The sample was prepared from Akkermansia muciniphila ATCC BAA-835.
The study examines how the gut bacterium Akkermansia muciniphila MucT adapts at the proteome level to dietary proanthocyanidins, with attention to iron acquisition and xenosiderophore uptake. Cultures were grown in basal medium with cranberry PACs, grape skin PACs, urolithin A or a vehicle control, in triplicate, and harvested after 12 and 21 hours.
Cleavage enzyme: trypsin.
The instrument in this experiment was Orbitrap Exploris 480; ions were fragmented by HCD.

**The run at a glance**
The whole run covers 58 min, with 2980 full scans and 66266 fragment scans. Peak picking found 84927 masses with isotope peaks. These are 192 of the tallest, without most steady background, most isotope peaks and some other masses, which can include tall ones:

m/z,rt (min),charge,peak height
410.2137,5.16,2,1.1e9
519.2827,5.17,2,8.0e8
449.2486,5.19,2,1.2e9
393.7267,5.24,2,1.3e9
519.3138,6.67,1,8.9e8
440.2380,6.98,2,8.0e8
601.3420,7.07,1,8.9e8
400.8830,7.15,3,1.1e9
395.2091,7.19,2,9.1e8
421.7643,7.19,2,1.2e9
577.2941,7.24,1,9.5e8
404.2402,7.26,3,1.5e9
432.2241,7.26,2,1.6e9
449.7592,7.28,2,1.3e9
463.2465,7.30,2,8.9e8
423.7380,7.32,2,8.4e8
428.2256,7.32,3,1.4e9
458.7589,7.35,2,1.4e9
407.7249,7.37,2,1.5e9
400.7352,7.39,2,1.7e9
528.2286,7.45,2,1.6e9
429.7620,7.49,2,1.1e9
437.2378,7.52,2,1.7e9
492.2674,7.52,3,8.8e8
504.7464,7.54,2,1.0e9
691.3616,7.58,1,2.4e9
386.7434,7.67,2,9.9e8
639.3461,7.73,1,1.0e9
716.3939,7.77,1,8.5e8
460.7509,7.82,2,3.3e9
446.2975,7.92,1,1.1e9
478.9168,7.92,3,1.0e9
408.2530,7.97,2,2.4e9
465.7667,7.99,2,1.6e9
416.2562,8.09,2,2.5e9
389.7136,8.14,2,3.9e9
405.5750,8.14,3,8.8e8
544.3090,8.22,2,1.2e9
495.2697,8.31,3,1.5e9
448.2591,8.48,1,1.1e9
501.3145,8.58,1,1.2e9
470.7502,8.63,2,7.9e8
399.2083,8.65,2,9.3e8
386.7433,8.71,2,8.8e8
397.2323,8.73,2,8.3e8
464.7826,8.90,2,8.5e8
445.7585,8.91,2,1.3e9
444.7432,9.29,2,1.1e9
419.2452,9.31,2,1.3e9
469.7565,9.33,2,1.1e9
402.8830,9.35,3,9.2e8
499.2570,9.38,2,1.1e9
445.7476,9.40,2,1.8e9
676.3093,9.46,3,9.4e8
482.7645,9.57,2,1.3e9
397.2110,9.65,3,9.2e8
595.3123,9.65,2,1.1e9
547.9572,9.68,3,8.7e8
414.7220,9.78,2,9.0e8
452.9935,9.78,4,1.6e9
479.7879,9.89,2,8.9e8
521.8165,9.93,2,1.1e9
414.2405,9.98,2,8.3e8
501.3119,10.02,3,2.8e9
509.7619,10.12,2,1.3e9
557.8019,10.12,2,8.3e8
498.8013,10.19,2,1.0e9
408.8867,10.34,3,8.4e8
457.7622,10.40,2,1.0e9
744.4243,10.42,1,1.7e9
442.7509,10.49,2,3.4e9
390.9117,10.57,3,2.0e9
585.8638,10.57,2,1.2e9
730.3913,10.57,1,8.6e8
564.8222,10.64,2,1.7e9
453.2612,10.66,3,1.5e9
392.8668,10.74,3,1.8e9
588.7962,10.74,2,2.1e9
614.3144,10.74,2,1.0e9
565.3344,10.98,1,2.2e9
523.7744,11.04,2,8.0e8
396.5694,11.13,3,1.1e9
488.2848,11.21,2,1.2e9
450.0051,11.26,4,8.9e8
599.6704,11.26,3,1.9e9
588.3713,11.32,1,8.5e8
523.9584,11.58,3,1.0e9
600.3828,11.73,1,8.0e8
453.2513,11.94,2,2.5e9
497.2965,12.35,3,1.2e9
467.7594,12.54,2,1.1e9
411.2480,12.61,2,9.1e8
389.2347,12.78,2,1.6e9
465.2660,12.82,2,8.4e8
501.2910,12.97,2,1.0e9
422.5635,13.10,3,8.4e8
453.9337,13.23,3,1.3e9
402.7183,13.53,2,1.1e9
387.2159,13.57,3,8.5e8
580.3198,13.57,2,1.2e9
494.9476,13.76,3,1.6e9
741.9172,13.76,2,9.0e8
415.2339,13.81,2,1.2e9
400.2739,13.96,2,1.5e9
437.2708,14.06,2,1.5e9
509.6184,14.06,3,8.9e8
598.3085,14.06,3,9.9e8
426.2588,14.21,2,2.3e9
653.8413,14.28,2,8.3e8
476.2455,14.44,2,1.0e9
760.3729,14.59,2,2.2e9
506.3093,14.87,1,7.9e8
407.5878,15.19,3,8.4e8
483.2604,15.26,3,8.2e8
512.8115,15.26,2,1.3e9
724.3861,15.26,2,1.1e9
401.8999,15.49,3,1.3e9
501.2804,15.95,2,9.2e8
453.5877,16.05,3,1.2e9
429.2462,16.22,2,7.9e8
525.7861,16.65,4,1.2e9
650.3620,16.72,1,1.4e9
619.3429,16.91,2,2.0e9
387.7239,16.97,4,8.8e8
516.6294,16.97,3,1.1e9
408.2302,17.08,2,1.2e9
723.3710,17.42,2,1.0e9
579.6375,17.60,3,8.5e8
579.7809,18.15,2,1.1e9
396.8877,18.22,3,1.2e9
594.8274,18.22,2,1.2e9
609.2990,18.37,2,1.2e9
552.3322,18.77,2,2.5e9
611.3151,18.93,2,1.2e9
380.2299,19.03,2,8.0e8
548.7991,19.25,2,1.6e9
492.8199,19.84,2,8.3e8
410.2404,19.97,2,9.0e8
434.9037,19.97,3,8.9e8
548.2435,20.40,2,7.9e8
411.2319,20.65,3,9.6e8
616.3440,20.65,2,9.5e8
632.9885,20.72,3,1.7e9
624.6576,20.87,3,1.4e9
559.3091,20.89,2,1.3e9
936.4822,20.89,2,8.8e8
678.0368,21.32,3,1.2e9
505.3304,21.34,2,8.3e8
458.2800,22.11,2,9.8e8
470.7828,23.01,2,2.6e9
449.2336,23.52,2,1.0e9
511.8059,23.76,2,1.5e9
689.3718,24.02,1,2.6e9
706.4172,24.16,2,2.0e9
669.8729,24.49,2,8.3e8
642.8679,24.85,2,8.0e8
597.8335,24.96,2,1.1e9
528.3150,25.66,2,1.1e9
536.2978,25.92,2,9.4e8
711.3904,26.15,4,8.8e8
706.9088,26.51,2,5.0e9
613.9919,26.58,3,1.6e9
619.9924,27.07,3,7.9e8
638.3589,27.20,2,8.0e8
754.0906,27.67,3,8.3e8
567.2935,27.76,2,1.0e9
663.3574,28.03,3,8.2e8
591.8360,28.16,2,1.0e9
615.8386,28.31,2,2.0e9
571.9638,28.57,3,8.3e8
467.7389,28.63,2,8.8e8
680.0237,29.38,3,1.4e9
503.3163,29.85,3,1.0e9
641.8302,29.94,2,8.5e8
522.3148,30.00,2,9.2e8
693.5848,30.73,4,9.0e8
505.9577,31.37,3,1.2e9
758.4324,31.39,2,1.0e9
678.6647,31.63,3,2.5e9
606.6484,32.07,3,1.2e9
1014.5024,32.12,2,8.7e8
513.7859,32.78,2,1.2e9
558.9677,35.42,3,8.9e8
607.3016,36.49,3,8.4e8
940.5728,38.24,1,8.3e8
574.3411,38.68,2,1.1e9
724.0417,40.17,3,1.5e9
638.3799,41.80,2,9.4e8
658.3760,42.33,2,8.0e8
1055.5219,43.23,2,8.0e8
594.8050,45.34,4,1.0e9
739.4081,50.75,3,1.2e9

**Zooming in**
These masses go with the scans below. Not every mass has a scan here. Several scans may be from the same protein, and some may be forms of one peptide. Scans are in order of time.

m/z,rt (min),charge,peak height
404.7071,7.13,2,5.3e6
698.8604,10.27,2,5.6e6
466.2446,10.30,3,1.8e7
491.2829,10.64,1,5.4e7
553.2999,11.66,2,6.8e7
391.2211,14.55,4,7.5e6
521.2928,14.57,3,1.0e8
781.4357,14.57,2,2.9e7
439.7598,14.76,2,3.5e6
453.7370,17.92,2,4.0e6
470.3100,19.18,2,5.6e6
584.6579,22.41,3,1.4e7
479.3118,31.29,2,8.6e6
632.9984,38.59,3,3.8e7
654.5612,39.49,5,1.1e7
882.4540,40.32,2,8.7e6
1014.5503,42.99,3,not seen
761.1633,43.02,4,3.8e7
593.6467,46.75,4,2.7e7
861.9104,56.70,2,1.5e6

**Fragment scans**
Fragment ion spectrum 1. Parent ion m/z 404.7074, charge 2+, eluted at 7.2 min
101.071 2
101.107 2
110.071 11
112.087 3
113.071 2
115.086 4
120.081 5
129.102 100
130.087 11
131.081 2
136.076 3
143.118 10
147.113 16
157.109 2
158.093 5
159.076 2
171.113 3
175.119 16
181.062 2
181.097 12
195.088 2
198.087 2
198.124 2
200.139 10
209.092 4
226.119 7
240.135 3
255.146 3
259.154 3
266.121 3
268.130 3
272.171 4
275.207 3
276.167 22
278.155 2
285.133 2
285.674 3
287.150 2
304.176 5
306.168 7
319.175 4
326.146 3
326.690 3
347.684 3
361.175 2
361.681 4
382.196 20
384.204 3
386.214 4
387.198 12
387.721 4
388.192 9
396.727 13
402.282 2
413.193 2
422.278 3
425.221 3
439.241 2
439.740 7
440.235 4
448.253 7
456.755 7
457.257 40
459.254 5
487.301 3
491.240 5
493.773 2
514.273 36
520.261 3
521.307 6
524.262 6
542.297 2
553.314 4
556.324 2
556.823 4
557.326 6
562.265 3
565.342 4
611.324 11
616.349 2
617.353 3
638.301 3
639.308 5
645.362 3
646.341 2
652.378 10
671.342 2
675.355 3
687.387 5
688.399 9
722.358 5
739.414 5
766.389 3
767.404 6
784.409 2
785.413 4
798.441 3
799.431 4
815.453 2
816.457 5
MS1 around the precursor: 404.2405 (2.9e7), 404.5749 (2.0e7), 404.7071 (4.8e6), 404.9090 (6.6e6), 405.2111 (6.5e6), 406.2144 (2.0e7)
Interpretation: HDVPGQR
Conf.: strong, 90%
From: ATP-dependent DNA helicase RecQ (Amuc_1710, B2UMH2)
Assigned peaks: 457.26 (y4), 175.12 (y1), 110.07 (immonium H), 158.09 (y1-NH3), 112.09 (immonium R-NH3), 101.07 (immonium Q), 439.24 (y4-H2O), 157.11 (y1-H2O), 556.32 (y5), 671.34 (y6)

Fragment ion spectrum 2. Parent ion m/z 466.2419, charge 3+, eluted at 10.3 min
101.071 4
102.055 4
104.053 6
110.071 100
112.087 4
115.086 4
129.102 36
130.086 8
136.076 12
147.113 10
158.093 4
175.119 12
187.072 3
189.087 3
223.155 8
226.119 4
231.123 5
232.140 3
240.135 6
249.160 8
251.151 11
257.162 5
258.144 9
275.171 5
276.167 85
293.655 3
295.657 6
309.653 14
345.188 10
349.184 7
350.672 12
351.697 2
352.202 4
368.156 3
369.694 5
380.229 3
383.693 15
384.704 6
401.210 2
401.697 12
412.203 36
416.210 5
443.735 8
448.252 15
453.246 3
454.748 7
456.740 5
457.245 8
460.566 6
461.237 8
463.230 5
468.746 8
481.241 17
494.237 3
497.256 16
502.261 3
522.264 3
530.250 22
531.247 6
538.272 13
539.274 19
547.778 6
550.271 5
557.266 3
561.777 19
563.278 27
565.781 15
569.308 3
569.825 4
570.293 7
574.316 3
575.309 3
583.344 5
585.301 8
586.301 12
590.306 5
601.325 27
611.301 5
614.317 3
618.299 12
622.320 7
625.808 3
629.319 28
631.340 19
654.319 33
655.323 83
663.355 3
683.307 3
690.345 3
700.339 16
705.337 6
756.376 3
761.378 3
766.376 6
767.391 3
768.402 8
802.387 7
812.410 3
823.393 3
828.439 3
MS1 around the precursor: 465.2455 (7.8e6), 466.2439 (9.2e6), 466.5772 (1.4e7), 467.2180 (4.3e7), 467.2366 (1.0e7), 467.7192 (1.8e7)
Interpretation: RGAMNVHGIGEQK
Conf.: very strong, 99%
From: ATP-dependent DNA helicase RecQ (Amuc_1710, B2UMH2)
Assigned peaks: 110.07 (immonium H), 129.10 (y1-H2O), 412.20 (b8++), 629.32 (b6), 601.33 (a6), 530.25 (b5), 561.78 (b11++), 631.34 (y6), 497.26 (b10++), 383.69 (b7++), 147.11 (y1), 258.14 (y2-NH3), 461.24 (y4), 130.09 (y1-NH3), 768.40 (y7), 468.75 (b9++), 766.38 (b7), 104.05 (immonium M), 460.57 (p-NH3+++), 547.78 (y10-H2O++), 384.70 (y7++), 416.21 (b4), 257.16 (y2-H2O), 231.12 (y4++), 275.17 (y2), 112.09 (immonium R-NH3), 101.07 (immonium Q), 102.06 (immonium E), 614.32 (y6-NH3), 625.81 (b12++), 574.32 (y5), 823.39 (b8)

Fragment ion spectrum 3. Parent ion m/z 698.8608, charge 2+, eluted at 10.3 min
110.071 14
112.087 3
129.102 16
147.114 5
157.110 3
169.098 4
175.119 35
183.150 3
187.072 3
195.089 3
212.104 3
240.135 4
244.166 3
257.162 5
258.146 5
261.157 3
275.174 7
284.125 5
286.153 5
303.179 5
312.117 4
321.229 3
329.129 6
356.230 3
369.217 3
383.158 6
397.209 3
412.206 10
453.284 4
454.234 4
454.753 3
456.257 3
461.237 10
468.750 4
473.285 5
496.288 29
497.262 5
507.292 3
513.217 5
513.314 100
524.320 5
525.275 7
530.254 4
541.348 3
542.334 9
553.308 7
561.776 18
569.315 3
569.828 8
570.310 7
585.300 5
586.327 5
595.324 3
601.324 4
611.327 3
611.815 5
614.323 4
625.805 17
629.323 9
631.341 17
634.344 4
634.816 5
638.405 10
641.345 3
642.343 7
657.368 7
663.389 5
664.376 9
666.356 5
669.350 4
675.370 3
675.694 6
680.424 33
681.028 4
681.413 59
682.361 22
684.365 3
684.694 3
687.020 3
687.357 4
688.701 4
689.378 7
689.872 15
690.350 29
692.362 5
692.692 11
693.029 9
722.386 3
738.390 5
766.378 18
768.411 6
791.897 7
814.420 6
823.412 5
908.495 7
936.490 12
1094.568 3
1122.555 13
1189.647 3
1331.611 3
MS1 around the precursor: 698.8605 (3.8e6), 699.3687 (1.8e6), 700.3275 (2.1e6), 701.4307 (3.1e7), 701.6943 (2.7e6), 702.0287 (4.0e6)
Same neutral mass as scan 2, in a different charge state and at about the same time. Recurring here: scan 2's b10++, b11++, b12++, y1, y2, y4, y6 and y7.
Interpretation: RGAMNVHGIGEQK
Conf.: very strong, 99%
From: ATP-dependent DNA helicase RecQ (Amuc_1710, B2UMH2)
Assigned peaks: 690.35 (p-NH3++), 766.38 (b7), 561.78 (b11++), 625.81 (b12++), 631.34 (y6), 129.10 (y1-H2O), 689.87 (p-H2O++), 110.07 (immonium H), 1122.56 (b11), 936.49 (b9), 461.24 (y4), 412.21 (b8++), 629.32 (b6), 275.17 (y2), 908.50 (a9), 768.41 (y7), 738.39 (a7), 497.26 (b10++), 823.41 (b8), 258.15 (y2-NH3), 147.11 (y1), 257.16 (y2-H2O), 611.82 (y12-H2O++), 513.22 (b5-NH3), 601.32 (a6), 530.25 (b5), 614.32 (y6-NH3), 468.75 (b9++), 1094.57 (y10-H2O), 112.09 (immonium R-NH3)

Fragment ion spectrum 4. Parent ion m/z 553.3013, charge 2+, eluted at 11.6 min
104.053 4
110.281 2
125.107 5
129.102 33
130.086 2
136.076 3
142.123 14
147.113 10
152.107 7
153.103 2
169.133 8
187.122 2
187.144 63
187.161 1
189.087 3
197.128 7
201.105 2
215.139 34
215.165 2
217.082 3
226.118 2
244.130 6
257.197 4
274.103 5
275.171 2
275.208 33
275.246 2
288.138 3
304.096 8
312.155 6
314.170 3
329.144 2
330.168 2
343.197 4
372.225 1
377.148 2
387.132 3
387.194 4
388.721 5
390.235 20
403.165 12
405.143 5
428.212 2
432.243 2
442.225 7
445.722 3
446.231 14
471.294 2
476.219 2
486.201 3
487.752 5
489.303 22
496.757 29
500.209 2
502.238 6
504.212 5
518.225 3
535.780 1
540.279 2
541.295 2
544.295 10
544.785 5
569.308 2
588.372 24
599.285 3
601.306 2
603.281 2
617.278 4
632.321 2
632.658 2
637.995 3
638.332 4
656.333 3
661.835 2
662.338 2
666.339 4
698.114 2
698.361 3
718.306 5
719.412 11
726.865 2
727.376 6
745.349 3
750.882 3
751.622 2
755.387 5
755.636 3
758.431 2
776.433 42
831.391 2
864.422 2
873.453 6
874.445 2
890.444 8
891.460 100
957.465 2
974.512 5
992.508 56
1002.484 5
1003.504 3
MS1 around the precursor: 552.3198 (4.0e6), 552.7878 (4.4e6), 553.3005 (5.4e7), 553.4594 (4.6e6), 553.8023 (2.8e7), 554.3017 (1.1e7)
Interpretation: LTDGMVVDKK
Conf.: very strong, 99%
From: Glycoside hydrolase family 31 (Amuc_1008, B2UQU9)
Assigned peaks: 891.46 (y8), 187.14 (a2), 992.51 (y9), 776.43 (y7), 215.14 (b2), 275.21 (y2), 129.10 (y1-H2O), 496.76 (y9++), 588.37 (y5), 489.30 (y4), 390.24 (y3), 446.23 (y8++), 403.17 (int DGMV), 719.41 (y6), 147.11 (y1), 544.30 (p-H2O++), 304.10 (int DGM), 197.13 (b2-H2O), 312.16 (b3-H2O), 873.45 (y8-H2O), 244.13 (int DK), 388.72 (y7++), 487.75 (y9-H2O++), 405.14 (int TDGM), 274.10 (int TDG), 544.79 (p-NH3++), 257.20 (y2-H2O), 343.20 (int VDK), 104.05 (immonium M), 518.23 (b5), 698.36 (b7-H2O), 217.08 (int TD), 599.29 (b6-H2O), 288.14 (int GMV), 189.09 (int TD-CO), 314.17 (int VVD), 130.09 (y1-NH3), 330.17 (b3), 471.29 (y4-H2O), 831.39 (b8), 372.23 (y3-H2O)
Likely interfering peptide: TLYASHGIDK, charge 2, m/z 552.79; its peaks: 432.24 (y4), 569.31 (y5), 656.33 (y6), 727.38 (y7)

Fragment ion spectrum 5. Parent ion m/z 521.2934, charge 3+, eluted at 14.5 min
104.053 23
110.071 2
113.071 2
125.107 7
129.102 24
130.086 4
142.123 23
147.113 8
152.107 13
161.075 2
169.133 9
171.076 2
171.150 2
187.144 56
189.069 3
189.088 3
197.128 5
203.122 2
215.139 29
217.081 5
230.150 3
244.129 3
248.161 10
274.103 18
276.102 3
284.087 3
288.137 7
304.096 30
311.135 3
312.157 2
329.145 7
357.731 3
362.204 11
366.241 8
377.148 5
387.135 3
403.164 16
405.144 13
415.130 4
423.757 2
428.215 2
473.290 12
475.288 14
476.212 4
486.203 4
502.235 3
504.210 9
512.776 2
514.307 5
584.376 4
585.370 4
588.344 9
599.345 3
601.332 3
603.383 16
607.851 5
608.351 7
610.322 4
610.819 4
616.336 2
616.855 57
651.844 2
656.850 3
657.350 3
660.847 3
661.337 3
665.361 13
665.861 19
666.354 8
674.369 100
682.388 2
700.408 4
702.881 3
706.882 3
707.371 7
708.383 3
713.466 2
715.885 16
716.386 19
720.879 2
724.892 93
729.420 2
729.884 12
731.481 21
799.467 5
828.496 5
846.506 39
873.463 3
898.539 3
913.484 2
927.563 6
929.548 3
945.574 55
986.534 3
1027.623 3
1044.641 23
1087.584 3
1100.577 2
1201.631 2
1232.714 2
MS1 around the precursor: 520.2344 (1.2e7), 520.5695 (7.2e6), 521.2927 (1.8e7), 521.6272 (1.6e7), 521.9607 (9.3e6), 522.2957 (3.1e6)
Compared with scan 4, this peptide measures about 456.27 Da heavier. Recurring here: that scan's b2 and y1. Shifted by that mass: that scan's y2 to 731.48 (y6 here), y3 to 846.51 (y7 here), y4 to 945.57 (y8 here), y5 to 1044.64 (y9 here), y7 to 1232.71 (y11 here).
Interpretation: LTDGMVVDKKLNTK
Conf.: very strong, 99%
From: Glycoside hydrolase family 31 (Amuc_1008, B2UQU9)
Assigned peaks: 674.37 (y12++), 724.89 (y13++), 616.86 (y11++), 187.14 (a2), 945.57 (y8), 846.51 (y7), 304.10 (int DGM), 215.14 (b2), 129.10 (y1-H2O), 1044.64 (y9), 104.05 (immonium M), 731.48 (y6), 665.86 (y12-NH3++), 716.39 (y13-NH3++), 274.10 (int TDG), 715.89 (y13-H2O++), 403.16 (int DGMV), 603.38 (y5), 475.29 (y4), 405.14 (int TDGM), 665.36 (y12-H2O++), 473.29 (y8++), 362.20 (y3), 248.16 (y2), 588.34 (y10++), 147.11 (y1), 366.24 (y6++), 288.14 (int GMV), 927.56 (y8-H2O), 197.13 (b2-H2O), 217.08 (int TD), 828.50 (y7-H2O), 514.31 (y9-NH3++), 607.85 (y11-H2O++), 130.09 (y1-NH3), 585.37 (y5-H2O), 189.07 (int GM), 189.09 (int TD-CO), 1027.62 (y9-NH3), 244.13 (int DK), 230.15 (y2-H2O), 357.73 (y6-NH3++), 708.38 (b13++), 1087.58 (b10), 1232.71 (y11), 161.08 (int GM-CO), 423.76 (y7++), 312.16 (b3-H2O), 713.47 (y6-H2O)

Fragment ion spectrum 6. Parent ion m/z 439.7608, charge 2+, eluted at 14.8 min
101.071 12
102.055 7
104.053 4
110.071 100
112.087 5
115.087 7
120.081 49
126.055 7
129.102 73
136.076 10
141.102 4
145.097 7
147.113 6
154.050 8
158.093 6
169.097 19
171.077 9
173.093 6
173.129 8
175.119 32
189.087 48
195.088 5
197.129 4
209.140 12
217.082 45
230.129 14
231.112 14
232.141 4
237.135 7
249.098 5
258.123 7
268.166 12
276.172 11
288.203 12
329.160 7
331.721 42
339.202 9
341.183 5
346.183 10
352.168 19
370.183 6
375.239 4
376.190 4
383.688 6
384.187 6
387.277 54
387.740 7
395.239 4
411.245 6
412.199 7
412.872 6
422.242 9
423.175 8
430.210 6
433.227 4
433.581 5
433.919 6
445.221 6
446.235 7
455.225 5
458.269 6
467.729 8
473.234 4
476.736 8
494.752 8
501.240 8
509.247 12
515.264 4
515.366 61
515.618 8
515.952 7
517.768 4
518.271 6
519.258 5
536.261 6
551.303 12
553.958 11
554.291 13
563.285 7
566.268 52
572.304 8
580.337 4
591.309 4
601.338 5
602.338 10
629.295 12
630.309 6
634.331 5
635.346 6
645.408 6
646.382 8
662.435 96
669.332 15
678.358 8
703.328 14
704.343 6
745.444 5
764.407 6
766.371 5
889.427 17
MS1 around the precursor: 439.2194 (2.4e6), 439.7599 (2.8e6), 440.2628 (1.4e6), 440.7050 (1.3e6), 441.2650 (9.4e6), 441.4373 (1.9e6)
Interpretation: SEFKVIR
Conf.: very strong, 99%
From: ATP-dependent DNA helicase RecQ (Amuc_1710, B2UMH2)
Assigned peaks: 662.44 (y5), 515.37 (y4), 120.08 (immonium F), 189.09 (a2), 217.08 (b2), 331.72 (y5++), 175.12 (y1), 288.20 (y2), 102.06 (immonium E), 158.09 (y1-NH3), 645.41 (y5-NH3), 112.09 (immonium R-NH3), 591.31 (b5), 375.24 (int FKV)

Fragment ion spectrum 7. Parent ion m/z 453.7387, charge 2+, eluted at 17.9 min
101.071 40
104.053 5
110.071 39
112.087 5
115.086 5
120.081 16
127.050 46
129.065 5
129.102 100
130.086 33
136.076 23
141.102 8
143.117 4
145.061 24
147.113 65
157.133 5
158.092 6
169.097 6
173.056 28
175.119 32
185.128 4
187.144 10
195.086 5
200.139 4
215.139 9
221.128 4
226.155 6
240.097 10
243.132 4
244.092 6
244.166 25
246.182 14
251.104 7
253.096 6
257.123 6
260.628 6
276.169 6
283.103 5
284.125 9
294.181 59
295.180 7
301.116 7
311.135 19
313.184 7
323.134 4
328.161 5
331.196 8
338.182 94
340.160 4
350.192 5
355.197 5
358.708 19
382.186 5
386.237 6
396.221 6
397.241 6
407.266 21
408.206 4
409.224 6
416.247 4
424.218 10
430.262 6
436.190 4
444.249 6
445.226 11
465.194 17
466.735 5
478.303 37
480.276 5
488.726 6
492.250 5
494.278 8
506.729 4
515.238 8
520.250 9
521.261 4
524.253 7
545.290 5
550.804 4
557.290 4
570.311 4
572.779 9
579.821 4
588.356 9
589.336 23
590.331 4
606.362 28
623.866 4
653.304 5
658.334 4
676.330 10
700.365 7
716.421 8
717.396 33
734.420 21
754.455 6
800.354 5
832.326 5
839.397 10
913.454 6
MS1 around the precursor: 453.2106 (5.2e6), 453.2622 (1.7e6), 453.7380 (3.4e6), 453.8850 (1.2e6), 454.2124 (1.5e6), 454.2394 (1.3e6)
Interpretation: GDQQALFK
Conf.: very strong, 99%
From: Biopolymer transporter ExbD (Amuc_0547, B2UP15)
Assigned peaks: 129.10 (y1-H2O), 147.11 (y1), 294.18 (y2), 101.07 (immonium Q), 478.30 (y4), 717.40 (y6-NH3), 130.09 (y1-NH3), 606.36 (y5), 173.06 (b2), 145.06 (a2), 589.34 (y5-NH3), 734.42 (y6), 407.27 (y3), 120.08 (immonium F), 445.23 (p-NH3++), 301.12 (b3), 276.17 (y2-H2O), 283.10 (b3-H2O), 328.16 (int QQA)

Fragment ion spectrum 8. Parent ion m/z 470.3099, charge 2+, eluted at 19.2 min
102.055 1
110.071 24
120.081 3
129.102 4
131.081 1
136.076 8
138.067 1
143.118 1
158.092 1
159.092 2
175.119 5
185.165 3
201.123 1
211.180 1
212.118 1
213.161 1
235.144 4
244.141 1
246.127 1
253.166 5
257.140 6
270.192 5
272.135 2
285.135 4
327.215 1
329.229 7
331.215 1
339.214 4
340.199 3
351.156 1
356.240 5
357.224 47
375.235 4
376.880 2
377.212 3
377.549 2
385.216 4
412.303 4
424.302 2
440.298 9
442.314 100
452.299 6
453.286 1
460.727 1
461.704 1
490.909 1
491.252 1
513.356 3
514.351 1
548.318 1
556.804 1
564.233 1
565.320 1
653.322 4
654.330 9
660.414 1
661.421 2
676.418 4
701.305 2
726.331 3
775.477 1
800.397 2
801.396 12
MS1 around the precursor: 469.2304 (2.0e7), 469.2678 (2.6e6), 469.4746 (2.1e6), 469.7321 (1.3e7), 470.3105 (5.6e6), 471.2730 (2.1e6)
Interpretation: unknown

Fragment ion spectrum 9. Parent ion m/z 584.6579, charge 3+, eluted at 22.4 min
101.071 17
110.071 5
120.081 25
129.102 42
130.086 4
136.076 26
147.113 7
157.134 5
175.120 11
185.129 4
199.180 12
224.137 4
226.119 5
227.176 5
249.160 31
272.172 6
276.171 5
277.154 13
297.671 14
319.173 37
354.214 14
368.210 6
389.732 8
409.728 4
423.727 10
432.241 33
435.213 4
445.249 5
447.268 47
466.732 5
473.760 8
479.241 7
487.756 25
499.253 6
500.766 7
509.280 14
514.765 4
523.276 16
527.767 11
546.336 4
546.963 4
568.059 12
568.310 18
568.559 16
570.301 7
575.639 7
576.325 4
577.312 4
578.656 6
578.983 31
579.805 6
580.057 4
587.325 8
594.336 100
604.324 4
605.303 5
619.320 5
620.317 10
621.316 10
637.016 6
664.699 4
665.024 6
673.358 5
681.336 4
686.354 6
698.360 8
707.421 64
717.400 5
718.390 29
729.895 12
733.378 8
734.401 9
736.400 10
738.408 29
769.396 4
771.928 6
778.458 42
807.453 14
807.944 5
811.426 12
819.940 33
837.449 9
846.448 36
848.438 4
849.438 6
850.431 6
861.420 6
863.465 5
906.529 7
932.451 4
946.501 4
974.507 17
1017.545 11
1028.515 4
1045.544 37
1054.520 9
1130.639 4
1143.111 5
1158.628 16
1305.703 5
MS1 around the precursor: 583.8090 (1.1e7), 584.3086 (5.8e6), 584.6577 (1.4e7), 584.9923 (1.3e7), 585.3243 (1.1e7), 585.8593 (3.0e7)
Interpretation: LYLRGDQQALFKGSR
Conf.: very strong, 99%
From: Biopolymer transporter ExbD (Amuc_0547, B2UP15)
Assigned peaks: 594.34 (y5), 707.42 (y6), 447.27 (y4), 778.46 (y7), 319.17 (y3), 1045.54 (b9), 846.45 (b7), 819.94 (y14++), 578.98 (p-NH3+++), 249.16 (a2), 738.41 (y13++), 718.39 (b6), 136.08 (immonium Y), 487.76 (b8++), 120.08 (immonium F), 101.07 (immonium Q), 974.51 (b8), 523.28 (b9++), 1158.63 (b10), 297.67 (y5++), 509.28 (y9-NH3++), 354.21 (y6++), 277.15 (b2), 729.90 (y13-NH3++), 811.43 (y14-NH3++), 1017.55 (y9-NH3), 175.12 (y1), 423.73 (b7++), 389.73 (y7++), 479.24 (b8-NH3++), 578.66 (p-H2O+++), 673.36 (y12-NH3++), 276.17 (int FK), 1305.70 (b11), 717.40 (b12++), 445.25 (y8-NH3++), 157.13 (int AL-CO), 546.34 (b4), 1130.64 (a10), 576.33 (y5-H2O), 1028.52 (b9-NH3), 577.31 (y5-NH3), 514.77 (b9-NH3++), 546.96 (y14+++), 185.13 (int AL), 224.14 (y4++)

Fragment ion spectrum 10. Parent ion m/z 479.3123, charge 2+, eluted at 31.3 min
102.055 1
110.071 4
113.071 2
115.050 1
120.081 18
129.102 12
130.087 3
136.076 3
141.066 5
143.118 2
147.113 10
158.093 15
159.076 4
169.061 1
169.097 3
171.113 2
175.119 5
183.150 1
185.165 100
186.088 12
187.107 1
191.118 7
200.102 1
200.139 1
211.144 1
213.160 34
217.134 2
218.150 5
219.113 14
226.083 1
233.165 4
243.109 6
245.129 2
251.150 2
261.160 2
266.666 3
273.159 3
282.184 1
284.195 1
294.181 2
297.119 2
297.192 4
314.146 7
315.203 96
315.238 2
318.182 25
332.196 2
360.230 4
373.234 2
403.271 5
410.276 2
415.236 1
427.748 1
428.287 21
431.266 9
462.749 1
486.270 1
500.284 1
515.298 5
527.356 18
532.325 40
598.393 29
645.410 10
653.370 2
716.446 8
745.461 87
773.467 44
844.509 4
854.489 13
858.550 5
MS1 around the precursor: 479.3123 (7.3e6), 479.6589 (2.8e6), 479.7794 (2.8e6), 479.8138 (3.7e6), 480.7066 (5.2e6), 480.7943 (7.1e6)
Interpretation: VIFAVLPAK
Conf.: very strong, 99%
From: Biopolymer transporter ExbD (Amuc_0547, B2UP15)
Assigned peaks: 185.17 (a2), 315.20 (y3), 745.46 (y7), 213.16 (b2), 598.39 (y6), 318.18 (int FAV), 428.29 (y4), 120.08 (immonium F), 527.36 (y5), 219.11 (int FA), 129.10 (y1-H2O), 147.11 (y1), 431.27 (b4), 191.12 (int FA-CO), 858.55 (y8), 403.27 (a4), 218.15 (y2), 233.17 (int IF-CO), 297.19 (y3-H2O), 360.23 (b3), 169.10 (int PA), 130.09 (y1-NH3), 332.20 (int IFA), 261.16 (int IF), 143.12 (int AV-CO), 171.11 (int AV), 373.23 (y7++), 410.28 (y4-H2O), 200.14 (y2-H2O), 284.20 (int AVL), 183.15 (int LP-CO), 211.14 (int LP), 282.18 (int LPA)
Likely interfering peptide: NAGAIPFLR, charge 2, m/z 479.78; its peaks: 175.12 (y1), 186.09 (b2), 243.11 (b3), 314.15 (b4), 532.33 (y4), 645.41 (y5), 716.45 (y6), 773.47 (y7), 844.51 (y8)

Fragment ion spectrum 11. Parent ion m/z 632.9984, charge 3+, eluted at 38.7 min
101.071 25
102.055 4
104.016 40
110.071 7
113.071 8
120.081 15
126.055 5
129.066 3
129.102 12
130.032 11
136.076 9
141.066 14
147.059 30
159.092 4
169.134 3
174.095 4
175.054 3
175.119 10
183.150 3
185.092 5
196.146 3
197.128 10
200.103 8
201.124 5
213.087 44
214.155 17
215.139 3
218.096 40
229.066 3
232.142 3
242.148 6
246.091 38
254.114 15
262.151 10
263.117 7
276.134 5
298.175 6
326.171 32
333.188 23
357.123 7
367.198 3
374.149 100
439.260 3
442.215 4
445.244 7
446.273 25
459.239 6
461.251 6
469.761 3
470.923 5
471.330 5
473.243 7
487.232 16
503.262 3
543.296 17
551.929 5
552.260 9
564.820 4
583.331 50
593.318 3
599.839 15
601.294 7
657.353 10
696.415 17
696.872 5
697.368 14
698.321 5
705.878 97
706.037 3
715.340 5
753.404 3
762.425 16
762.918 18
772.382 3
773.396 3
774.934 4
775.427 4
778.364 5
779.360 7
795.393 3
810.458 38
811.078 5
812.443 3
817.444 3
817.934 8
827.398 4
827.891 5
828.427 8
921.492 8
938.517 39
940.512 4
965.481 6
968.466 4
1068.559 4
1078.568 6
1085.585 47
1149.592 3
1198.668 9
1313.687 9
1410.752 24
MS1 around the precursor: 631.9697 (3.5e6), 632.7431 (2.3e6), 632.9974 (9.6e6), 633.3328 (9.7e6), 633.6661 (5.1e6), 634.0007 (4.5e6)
Interpretation: no confident match

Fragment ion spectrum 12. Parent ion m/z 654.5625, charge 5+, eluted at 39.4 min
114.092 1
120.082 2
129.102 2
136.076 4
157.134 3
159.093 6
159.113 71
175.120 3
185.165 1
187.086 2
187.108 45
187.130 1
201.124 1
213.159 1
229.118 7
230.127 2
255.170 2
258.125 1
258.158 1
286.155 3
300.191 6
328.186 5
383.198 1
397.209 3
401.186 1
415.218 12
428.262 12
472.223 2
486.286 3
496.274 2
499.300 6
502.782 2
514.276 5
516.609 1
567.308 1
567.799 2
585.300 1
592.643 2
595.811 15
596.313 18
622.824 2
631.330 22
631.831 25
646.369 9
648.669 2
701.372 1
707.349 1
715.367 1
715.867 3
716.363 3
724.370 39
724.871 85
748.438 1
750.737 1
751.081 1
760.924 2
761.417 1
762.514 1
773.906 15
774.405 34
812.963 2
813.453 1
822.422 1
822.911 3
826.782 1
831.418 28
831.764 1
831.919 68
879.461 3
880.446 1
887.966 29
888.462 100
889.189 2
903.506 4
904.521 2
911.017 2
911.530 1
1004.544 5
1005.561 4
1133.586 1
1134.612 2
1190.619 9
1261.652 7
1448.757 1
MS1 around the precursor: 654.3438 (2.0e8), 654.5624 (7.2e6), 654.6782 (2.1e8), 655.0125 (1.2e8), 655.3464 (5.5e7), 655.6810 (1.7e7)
Interpretation: ALYPTFVNIGDKEPVEGTSELFVLKFKAR
Conf.: weak, 60%
From: Glycoside hydrolase family 31 (Amuc_1008, B2UQU9), if the peptide is right
Assigned peaks: 888.46 (b8-H2O), 724.87 (b13++), 774.41 (b7-H2O), 499.30 (y13+++), 136.08 (immonium Y), 716.36 (b13-NH3++), 715.87 (b13-H2O++), 175.12 (y1), 157.13 (a2), 911.02 (y16++), 812.96 (y14++), 120.08 (immonium F), 750.74 (y20+++), 748.44 (y13++), 1448.76 (b13)
Likely interfering peptide: SVLDVWAGETEKFAPGVR, charge 3, m/z 654.34; its peaks: 187.11 (b2), 300.19 (b3), 415.22 (b4), 428.26 (y4), 646.37 (y6), 903.51 (y8), 1190.62 (y11), 1261.65 (y12)

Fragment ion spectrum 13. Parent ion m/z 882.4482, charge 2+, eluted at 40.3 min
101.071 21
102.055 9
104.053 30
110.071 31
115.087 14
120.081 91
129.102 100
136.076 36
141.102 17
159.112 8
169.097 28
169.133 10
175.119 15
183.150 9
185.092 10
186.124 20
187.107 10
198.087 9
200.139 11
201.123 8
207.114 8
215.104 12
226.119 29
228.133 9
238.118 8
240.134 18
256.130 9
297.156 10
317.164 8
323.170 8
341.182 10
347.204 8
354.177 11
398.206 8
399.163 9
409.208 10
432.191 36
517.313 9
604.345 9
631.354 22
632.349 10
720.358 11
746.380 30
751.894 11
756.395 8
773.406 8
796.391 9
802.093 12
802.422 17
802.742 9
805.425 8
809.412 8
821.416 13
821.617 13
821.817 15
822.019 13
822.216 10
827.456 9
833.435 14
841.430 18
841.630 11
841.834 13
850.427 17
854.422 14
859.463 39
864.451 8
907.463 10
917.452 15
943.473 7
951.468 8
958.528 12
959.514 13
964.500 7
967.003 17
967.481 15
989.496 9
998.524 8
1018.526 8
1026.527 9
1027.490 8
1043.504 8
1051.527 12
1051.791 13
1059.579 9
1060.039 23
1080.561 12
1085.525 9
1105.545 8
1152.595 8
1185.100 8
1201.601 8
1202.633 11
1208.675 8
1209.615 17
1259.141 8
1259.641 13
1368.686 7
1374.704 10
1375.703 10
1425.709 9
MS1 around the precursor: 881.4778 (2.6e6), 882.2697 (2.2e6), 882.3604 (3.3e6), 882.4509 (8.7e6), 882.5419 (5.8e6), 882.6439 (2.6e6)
Interpretation: none found

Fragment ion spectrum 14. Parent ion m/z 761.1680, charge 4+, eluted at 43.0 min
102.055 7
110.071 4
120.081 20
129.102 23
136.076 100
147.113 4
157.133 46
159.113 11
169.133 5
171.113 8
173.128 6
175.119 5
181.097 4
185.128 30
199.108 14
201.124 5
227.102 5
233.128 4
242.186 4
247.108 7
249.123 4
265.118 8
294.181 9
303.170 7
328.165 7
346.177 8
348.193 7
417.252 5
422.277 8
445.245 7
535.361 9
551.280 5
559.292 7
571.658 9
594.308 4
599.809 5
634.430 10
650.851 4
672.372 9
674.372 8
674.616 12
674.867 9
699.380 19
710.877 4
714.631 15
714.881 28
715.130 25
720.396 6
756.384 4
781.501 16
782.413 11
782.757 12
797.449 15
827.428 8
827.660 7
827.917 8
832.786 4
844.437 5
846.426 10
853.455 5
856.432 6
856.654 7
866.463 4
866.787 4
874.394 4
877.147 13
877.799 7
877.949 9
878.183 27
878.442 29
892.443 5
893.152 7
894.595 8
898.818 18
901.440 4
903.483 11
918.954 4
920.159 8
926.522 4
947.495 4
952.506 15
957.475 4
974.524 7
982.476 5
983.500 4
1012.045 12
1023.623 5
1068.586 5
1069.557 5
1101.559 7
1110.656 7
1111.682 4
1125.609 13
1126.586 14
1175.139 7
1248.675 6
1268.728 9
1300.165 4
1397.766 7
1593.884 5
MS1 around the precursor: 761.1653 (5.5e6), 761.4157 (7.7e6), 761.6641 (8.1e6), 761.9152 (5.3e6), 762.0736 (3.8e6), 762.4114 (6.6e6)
Interpretation: ALYPTFVNIGDKEPVEGTSELFVLKFK
Conf.: strong, 90%
From: Glycoside hydrolase family 31 (Amuc_1008, B2UQU9)
Assigned peaks: 136.08 (immonium Y), 157.13 (a2), 185.13 (b2), 715.13 (y25++++), 129.10 (y1-H2O), 120.08 (immonium F), 898.82 (y24+++), 781.50 (y6), 797.45 (y14++), 199.11 (int PT), 1125.61 (y20++), 1012.05 (y18++), 634.43 (y5), 535.36 (y4), 294.18 (y2), 1268.73 (y11), 672.37 (int PTFVNI), 346.18 (int PTF), 171.11 (int IG), 422.28 (y3), 1110.66 (y9), 559.29 (int PTFVN), 348.19 (b3), 1175.14 (y21++), 328.17 (int PTF-H2O), 1397.77 (y12), 102.06 (immonium E), 445.25 (b4), 974.52 (y17-H2O++), 1248.68 (y22++), 1068.59 (y19++), 1023.62 (y8), 417.25 (a4), 1593.88 (y14), 853.46 (y15-NH3++), 227.10 (int EP), 866.46 (y23+++), 147.11 (y1), 181.10 (int PT-H2O), 242.19 (int LK), 249.12 (int TF), 832.79 (y22+++)

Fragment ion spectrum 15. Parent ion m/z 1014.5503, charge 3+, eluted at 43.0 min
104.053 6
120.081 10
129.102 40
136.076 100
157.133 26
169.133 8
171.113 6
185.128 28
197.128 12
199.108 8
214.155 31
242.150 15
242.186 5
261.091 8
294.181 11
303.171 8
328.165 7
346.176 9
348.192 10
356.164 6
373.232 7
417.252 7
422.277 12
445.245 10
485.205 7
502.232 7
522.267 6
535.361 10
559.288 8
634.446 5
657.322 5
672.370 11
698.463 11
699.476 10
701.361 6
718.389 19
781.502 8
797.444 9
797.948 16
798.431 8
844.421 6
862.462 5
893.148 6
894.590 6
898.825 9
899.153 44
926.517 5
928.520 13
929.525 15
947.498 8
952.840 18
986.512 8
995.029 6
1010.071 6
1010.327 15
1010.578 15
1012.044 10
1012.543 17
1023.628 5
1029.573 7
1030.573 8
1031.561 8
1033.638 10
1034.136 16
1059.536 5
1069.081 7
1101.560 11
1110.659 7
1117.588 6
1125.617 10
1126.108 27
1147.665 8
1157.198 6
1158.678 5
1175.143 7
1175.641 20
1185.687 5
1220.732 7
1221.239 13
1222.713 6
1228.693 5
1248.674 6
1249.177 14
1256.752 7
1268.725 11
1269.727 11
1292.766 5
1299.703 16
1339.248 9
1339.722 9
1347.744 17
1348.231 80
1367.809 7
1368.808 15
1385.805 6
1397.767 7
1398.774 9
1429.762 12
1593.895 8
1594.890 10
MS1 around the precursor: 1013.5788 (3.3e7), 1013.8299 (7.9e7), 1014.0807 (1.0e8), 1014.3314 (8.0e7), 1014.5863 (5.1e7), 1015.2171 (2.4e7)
The same neutral mass as scan 14, in a different charge state and at about the same time. Recurring here: scan 14's y12, y14, y14++, y18++, y20++, y21++, y22++ and y24+++.
Interpretation: ALYPTFVNIGDKEPVEGTSELFVLKFK
Conf.: very strong, 99%
From: Glycoside hydrolase family 31 (Amuc_1008, B2UQU9)
Assigned peaks: 136.08 (immonium Y), 129.10 (y1-H2O), 185.13 (b2), 157.13 (a2), 1012.54 (y18++ iso1), 797.95 (y14++ iso1), 1249.18 (y22++ iso1), 422.28 (y3), 1269.73 (y11 iso1), 294.18 (y2), 1268.73 (y11), 672.37 (int PTFVNI), 1012.04 (y18++), 1594.89 (y14 iso1), 535.36 (y4), 1125.62 (y20++), 348.19 (b3), 445.25 (b4), 120.08 (immonium F), 898.83 (y24+++), 346.18 (int PTF), 1398.77 (y12 iso1), 797.44 (y14++), 1593.90 (y14), 559.29 (int PTFVN), 781.50 (y6), 328.17 (int PTF-H2O), 1110.66 (y9), 1175.14 (y21++), 1397.77 (y12), 417.25 (a4), 894.59 (y7), 1248.67 (y22++), 1023.63 (y8)

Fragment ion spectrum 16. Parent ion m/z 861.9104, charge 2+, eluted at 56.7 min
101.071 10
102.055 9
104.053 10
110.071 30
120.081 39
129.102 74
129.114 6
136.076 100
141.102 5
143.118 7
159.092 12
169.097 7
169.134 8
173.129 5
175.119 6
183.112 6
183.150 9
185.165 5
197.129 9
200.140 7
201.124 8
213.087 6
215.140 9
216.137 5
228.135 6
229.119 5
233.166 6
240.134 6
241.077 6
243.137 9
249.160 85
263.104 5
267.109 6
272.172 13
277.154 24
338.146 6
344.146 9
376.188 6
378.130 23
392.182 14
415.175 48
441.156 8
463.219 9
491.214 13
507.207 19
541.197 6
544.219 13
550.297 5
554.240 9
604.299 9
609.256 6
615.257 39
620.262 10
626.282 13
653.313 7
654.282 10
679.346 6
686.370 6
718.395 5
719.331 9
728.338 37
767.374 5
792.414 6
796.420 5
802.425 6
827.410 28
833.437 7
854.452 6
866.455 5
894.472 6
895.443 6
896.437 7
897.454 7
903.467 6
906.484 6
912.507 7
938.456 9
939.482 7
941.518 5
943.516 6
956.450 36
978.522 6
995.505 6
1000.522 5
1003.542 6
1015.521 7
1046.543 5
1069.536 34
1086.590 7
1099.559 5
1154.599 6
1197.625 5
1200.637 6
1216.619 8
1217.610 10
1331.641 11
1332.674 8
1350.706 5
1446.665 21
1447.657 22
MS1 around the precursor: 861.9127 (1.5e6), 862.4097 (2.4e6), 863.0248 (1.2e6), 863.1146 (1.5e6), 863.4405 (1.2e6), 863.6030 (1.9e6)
Interpretation: YLDDFLEVIAEHCGV
Conf.: very strong, 99%
From: ATP-dependent DNA helicase RecQ (Amuc_1710, B2UMH2)
Assigned peaks: 136.08 (immonium Y), 249.16 (a2), 415.18 (y4), 120.08 (immonium F), 615.26 (y6), 728.34 (y7), 956.45 (y9), 1069.54 (y10), 110.07 (immonium H), 827.41 (y8), 277.15 (b2), 378.13 (int DDF), 1447.66 (y13 iso1), 1446.67 (y13), 507.21 (b4), 392.18 (b3), 544.22 (y5), 626.28 (a5), 491.21 (int LDDF), 1331.64 (y12), 654.28 (b5), 215.14 (int LE-CO), 243.14 (int LE), 938.46 (y9-H2O), 102.06 (immonium E), 344.15 (int LDD), 441.16 (int AEHC), 201.12 (int LD-CO), 1216.62 (y11), 338.15 (int AEH), 376.19 (int DFL), 267.11 (int EH), 241.08 (int HC), 263.10 (int DF), 767.37 (b6), 229.12 (int LD)

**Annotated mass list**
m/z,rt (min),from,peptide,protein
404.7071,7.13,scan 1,HDVPGQR,ATP-dependent DNA helicase RecQ (B2UMH2)
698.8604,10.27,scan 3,RGAMNVHGIGEQK,ATP-dependent DNA helicase RecQ (B2UMH2)
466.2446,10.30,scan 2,RGAMNVHGIGEQK,ATP-dependent DNA helicase RecQ (B2UMH2)
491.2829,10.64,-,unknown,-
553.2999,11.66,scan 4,LTDGMVVDKK,Glycoside hydrolase family 31 (B2UQU9)
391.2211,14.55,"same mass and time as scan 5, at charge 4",LTDGMVVDKKLNTK,Glycoside hydrolase family 31 (B2UQU9)
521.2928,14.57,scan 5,LTDGMVVDKKLNTK,Glycoside hydrolase family 31 (B2UQU9)
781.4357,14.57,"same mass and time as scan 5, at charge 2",LTDGMVVDKKLNTK,Glycoside hydrolase family 31 (B2UQU9)
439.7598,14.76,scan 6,SEFKVIR,ATP-dependent DNA helicase RecQ (B2UMH2)
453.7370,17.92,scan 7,GDQQALFK,Biopolymer transporter ExbD (B2UP15)
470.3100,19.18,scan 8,unknown,-
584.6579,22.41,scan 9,LYLRGDQQALFKGSR,Biopolymer transporter ExbD (B2UP15)
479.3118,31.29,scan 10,VIFAVLPAK,Biopolymer transporter ExbD (B2UP15)
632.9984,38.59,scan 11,unknown,-
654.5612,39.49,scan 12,ALYPTFVNIGDKEPVEGTSELFVLKFKAR (uncertain),"Glycoside hydrolase family 31 (B2UQU9), if the peptide is right"
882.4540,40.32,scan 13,unknown,-
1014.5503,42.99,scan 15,ALYPTFVNIGDKEPVEGTSELFVLKFK,Glycoside hydrolase family 31 (B2UQU9)
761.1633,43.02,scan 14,ALYPTFVNIGDKEPVEGTSELFVLKFK,Glycoside hydrolase family 31 (B2UQU9)
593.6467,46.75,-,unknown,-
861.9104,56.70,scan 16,YLDDFLEVIAEHCGV,ATP-dependent DNA helicase RecQ (B2UMH2)

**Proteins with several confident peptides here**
- Scans 1, 2, 3, 6 and 16: 4 peptides of ATP-dependent DNA helicase RecQ (Amuc_1710, B2UMH2). These scans cover residues 2-8, 413-419, 686-698 and 702-716 of its 716 residues.
- Scans 4, 5, 14 and 15: 3 peptides of Glycoside hydrolase family 31 (Amuc_1008, B2UQU9). These scans cover residues 1259-1285 and 1296-1309 of its 1311 residues. Scan 12 may belong here too.
- Scans 7, 9 and 10: 3 peptides of Biopolymer transporter ExbD (Amuc_0547, B2UP15). These scans cover residues 123-137 and 151-159 of its 168 residues.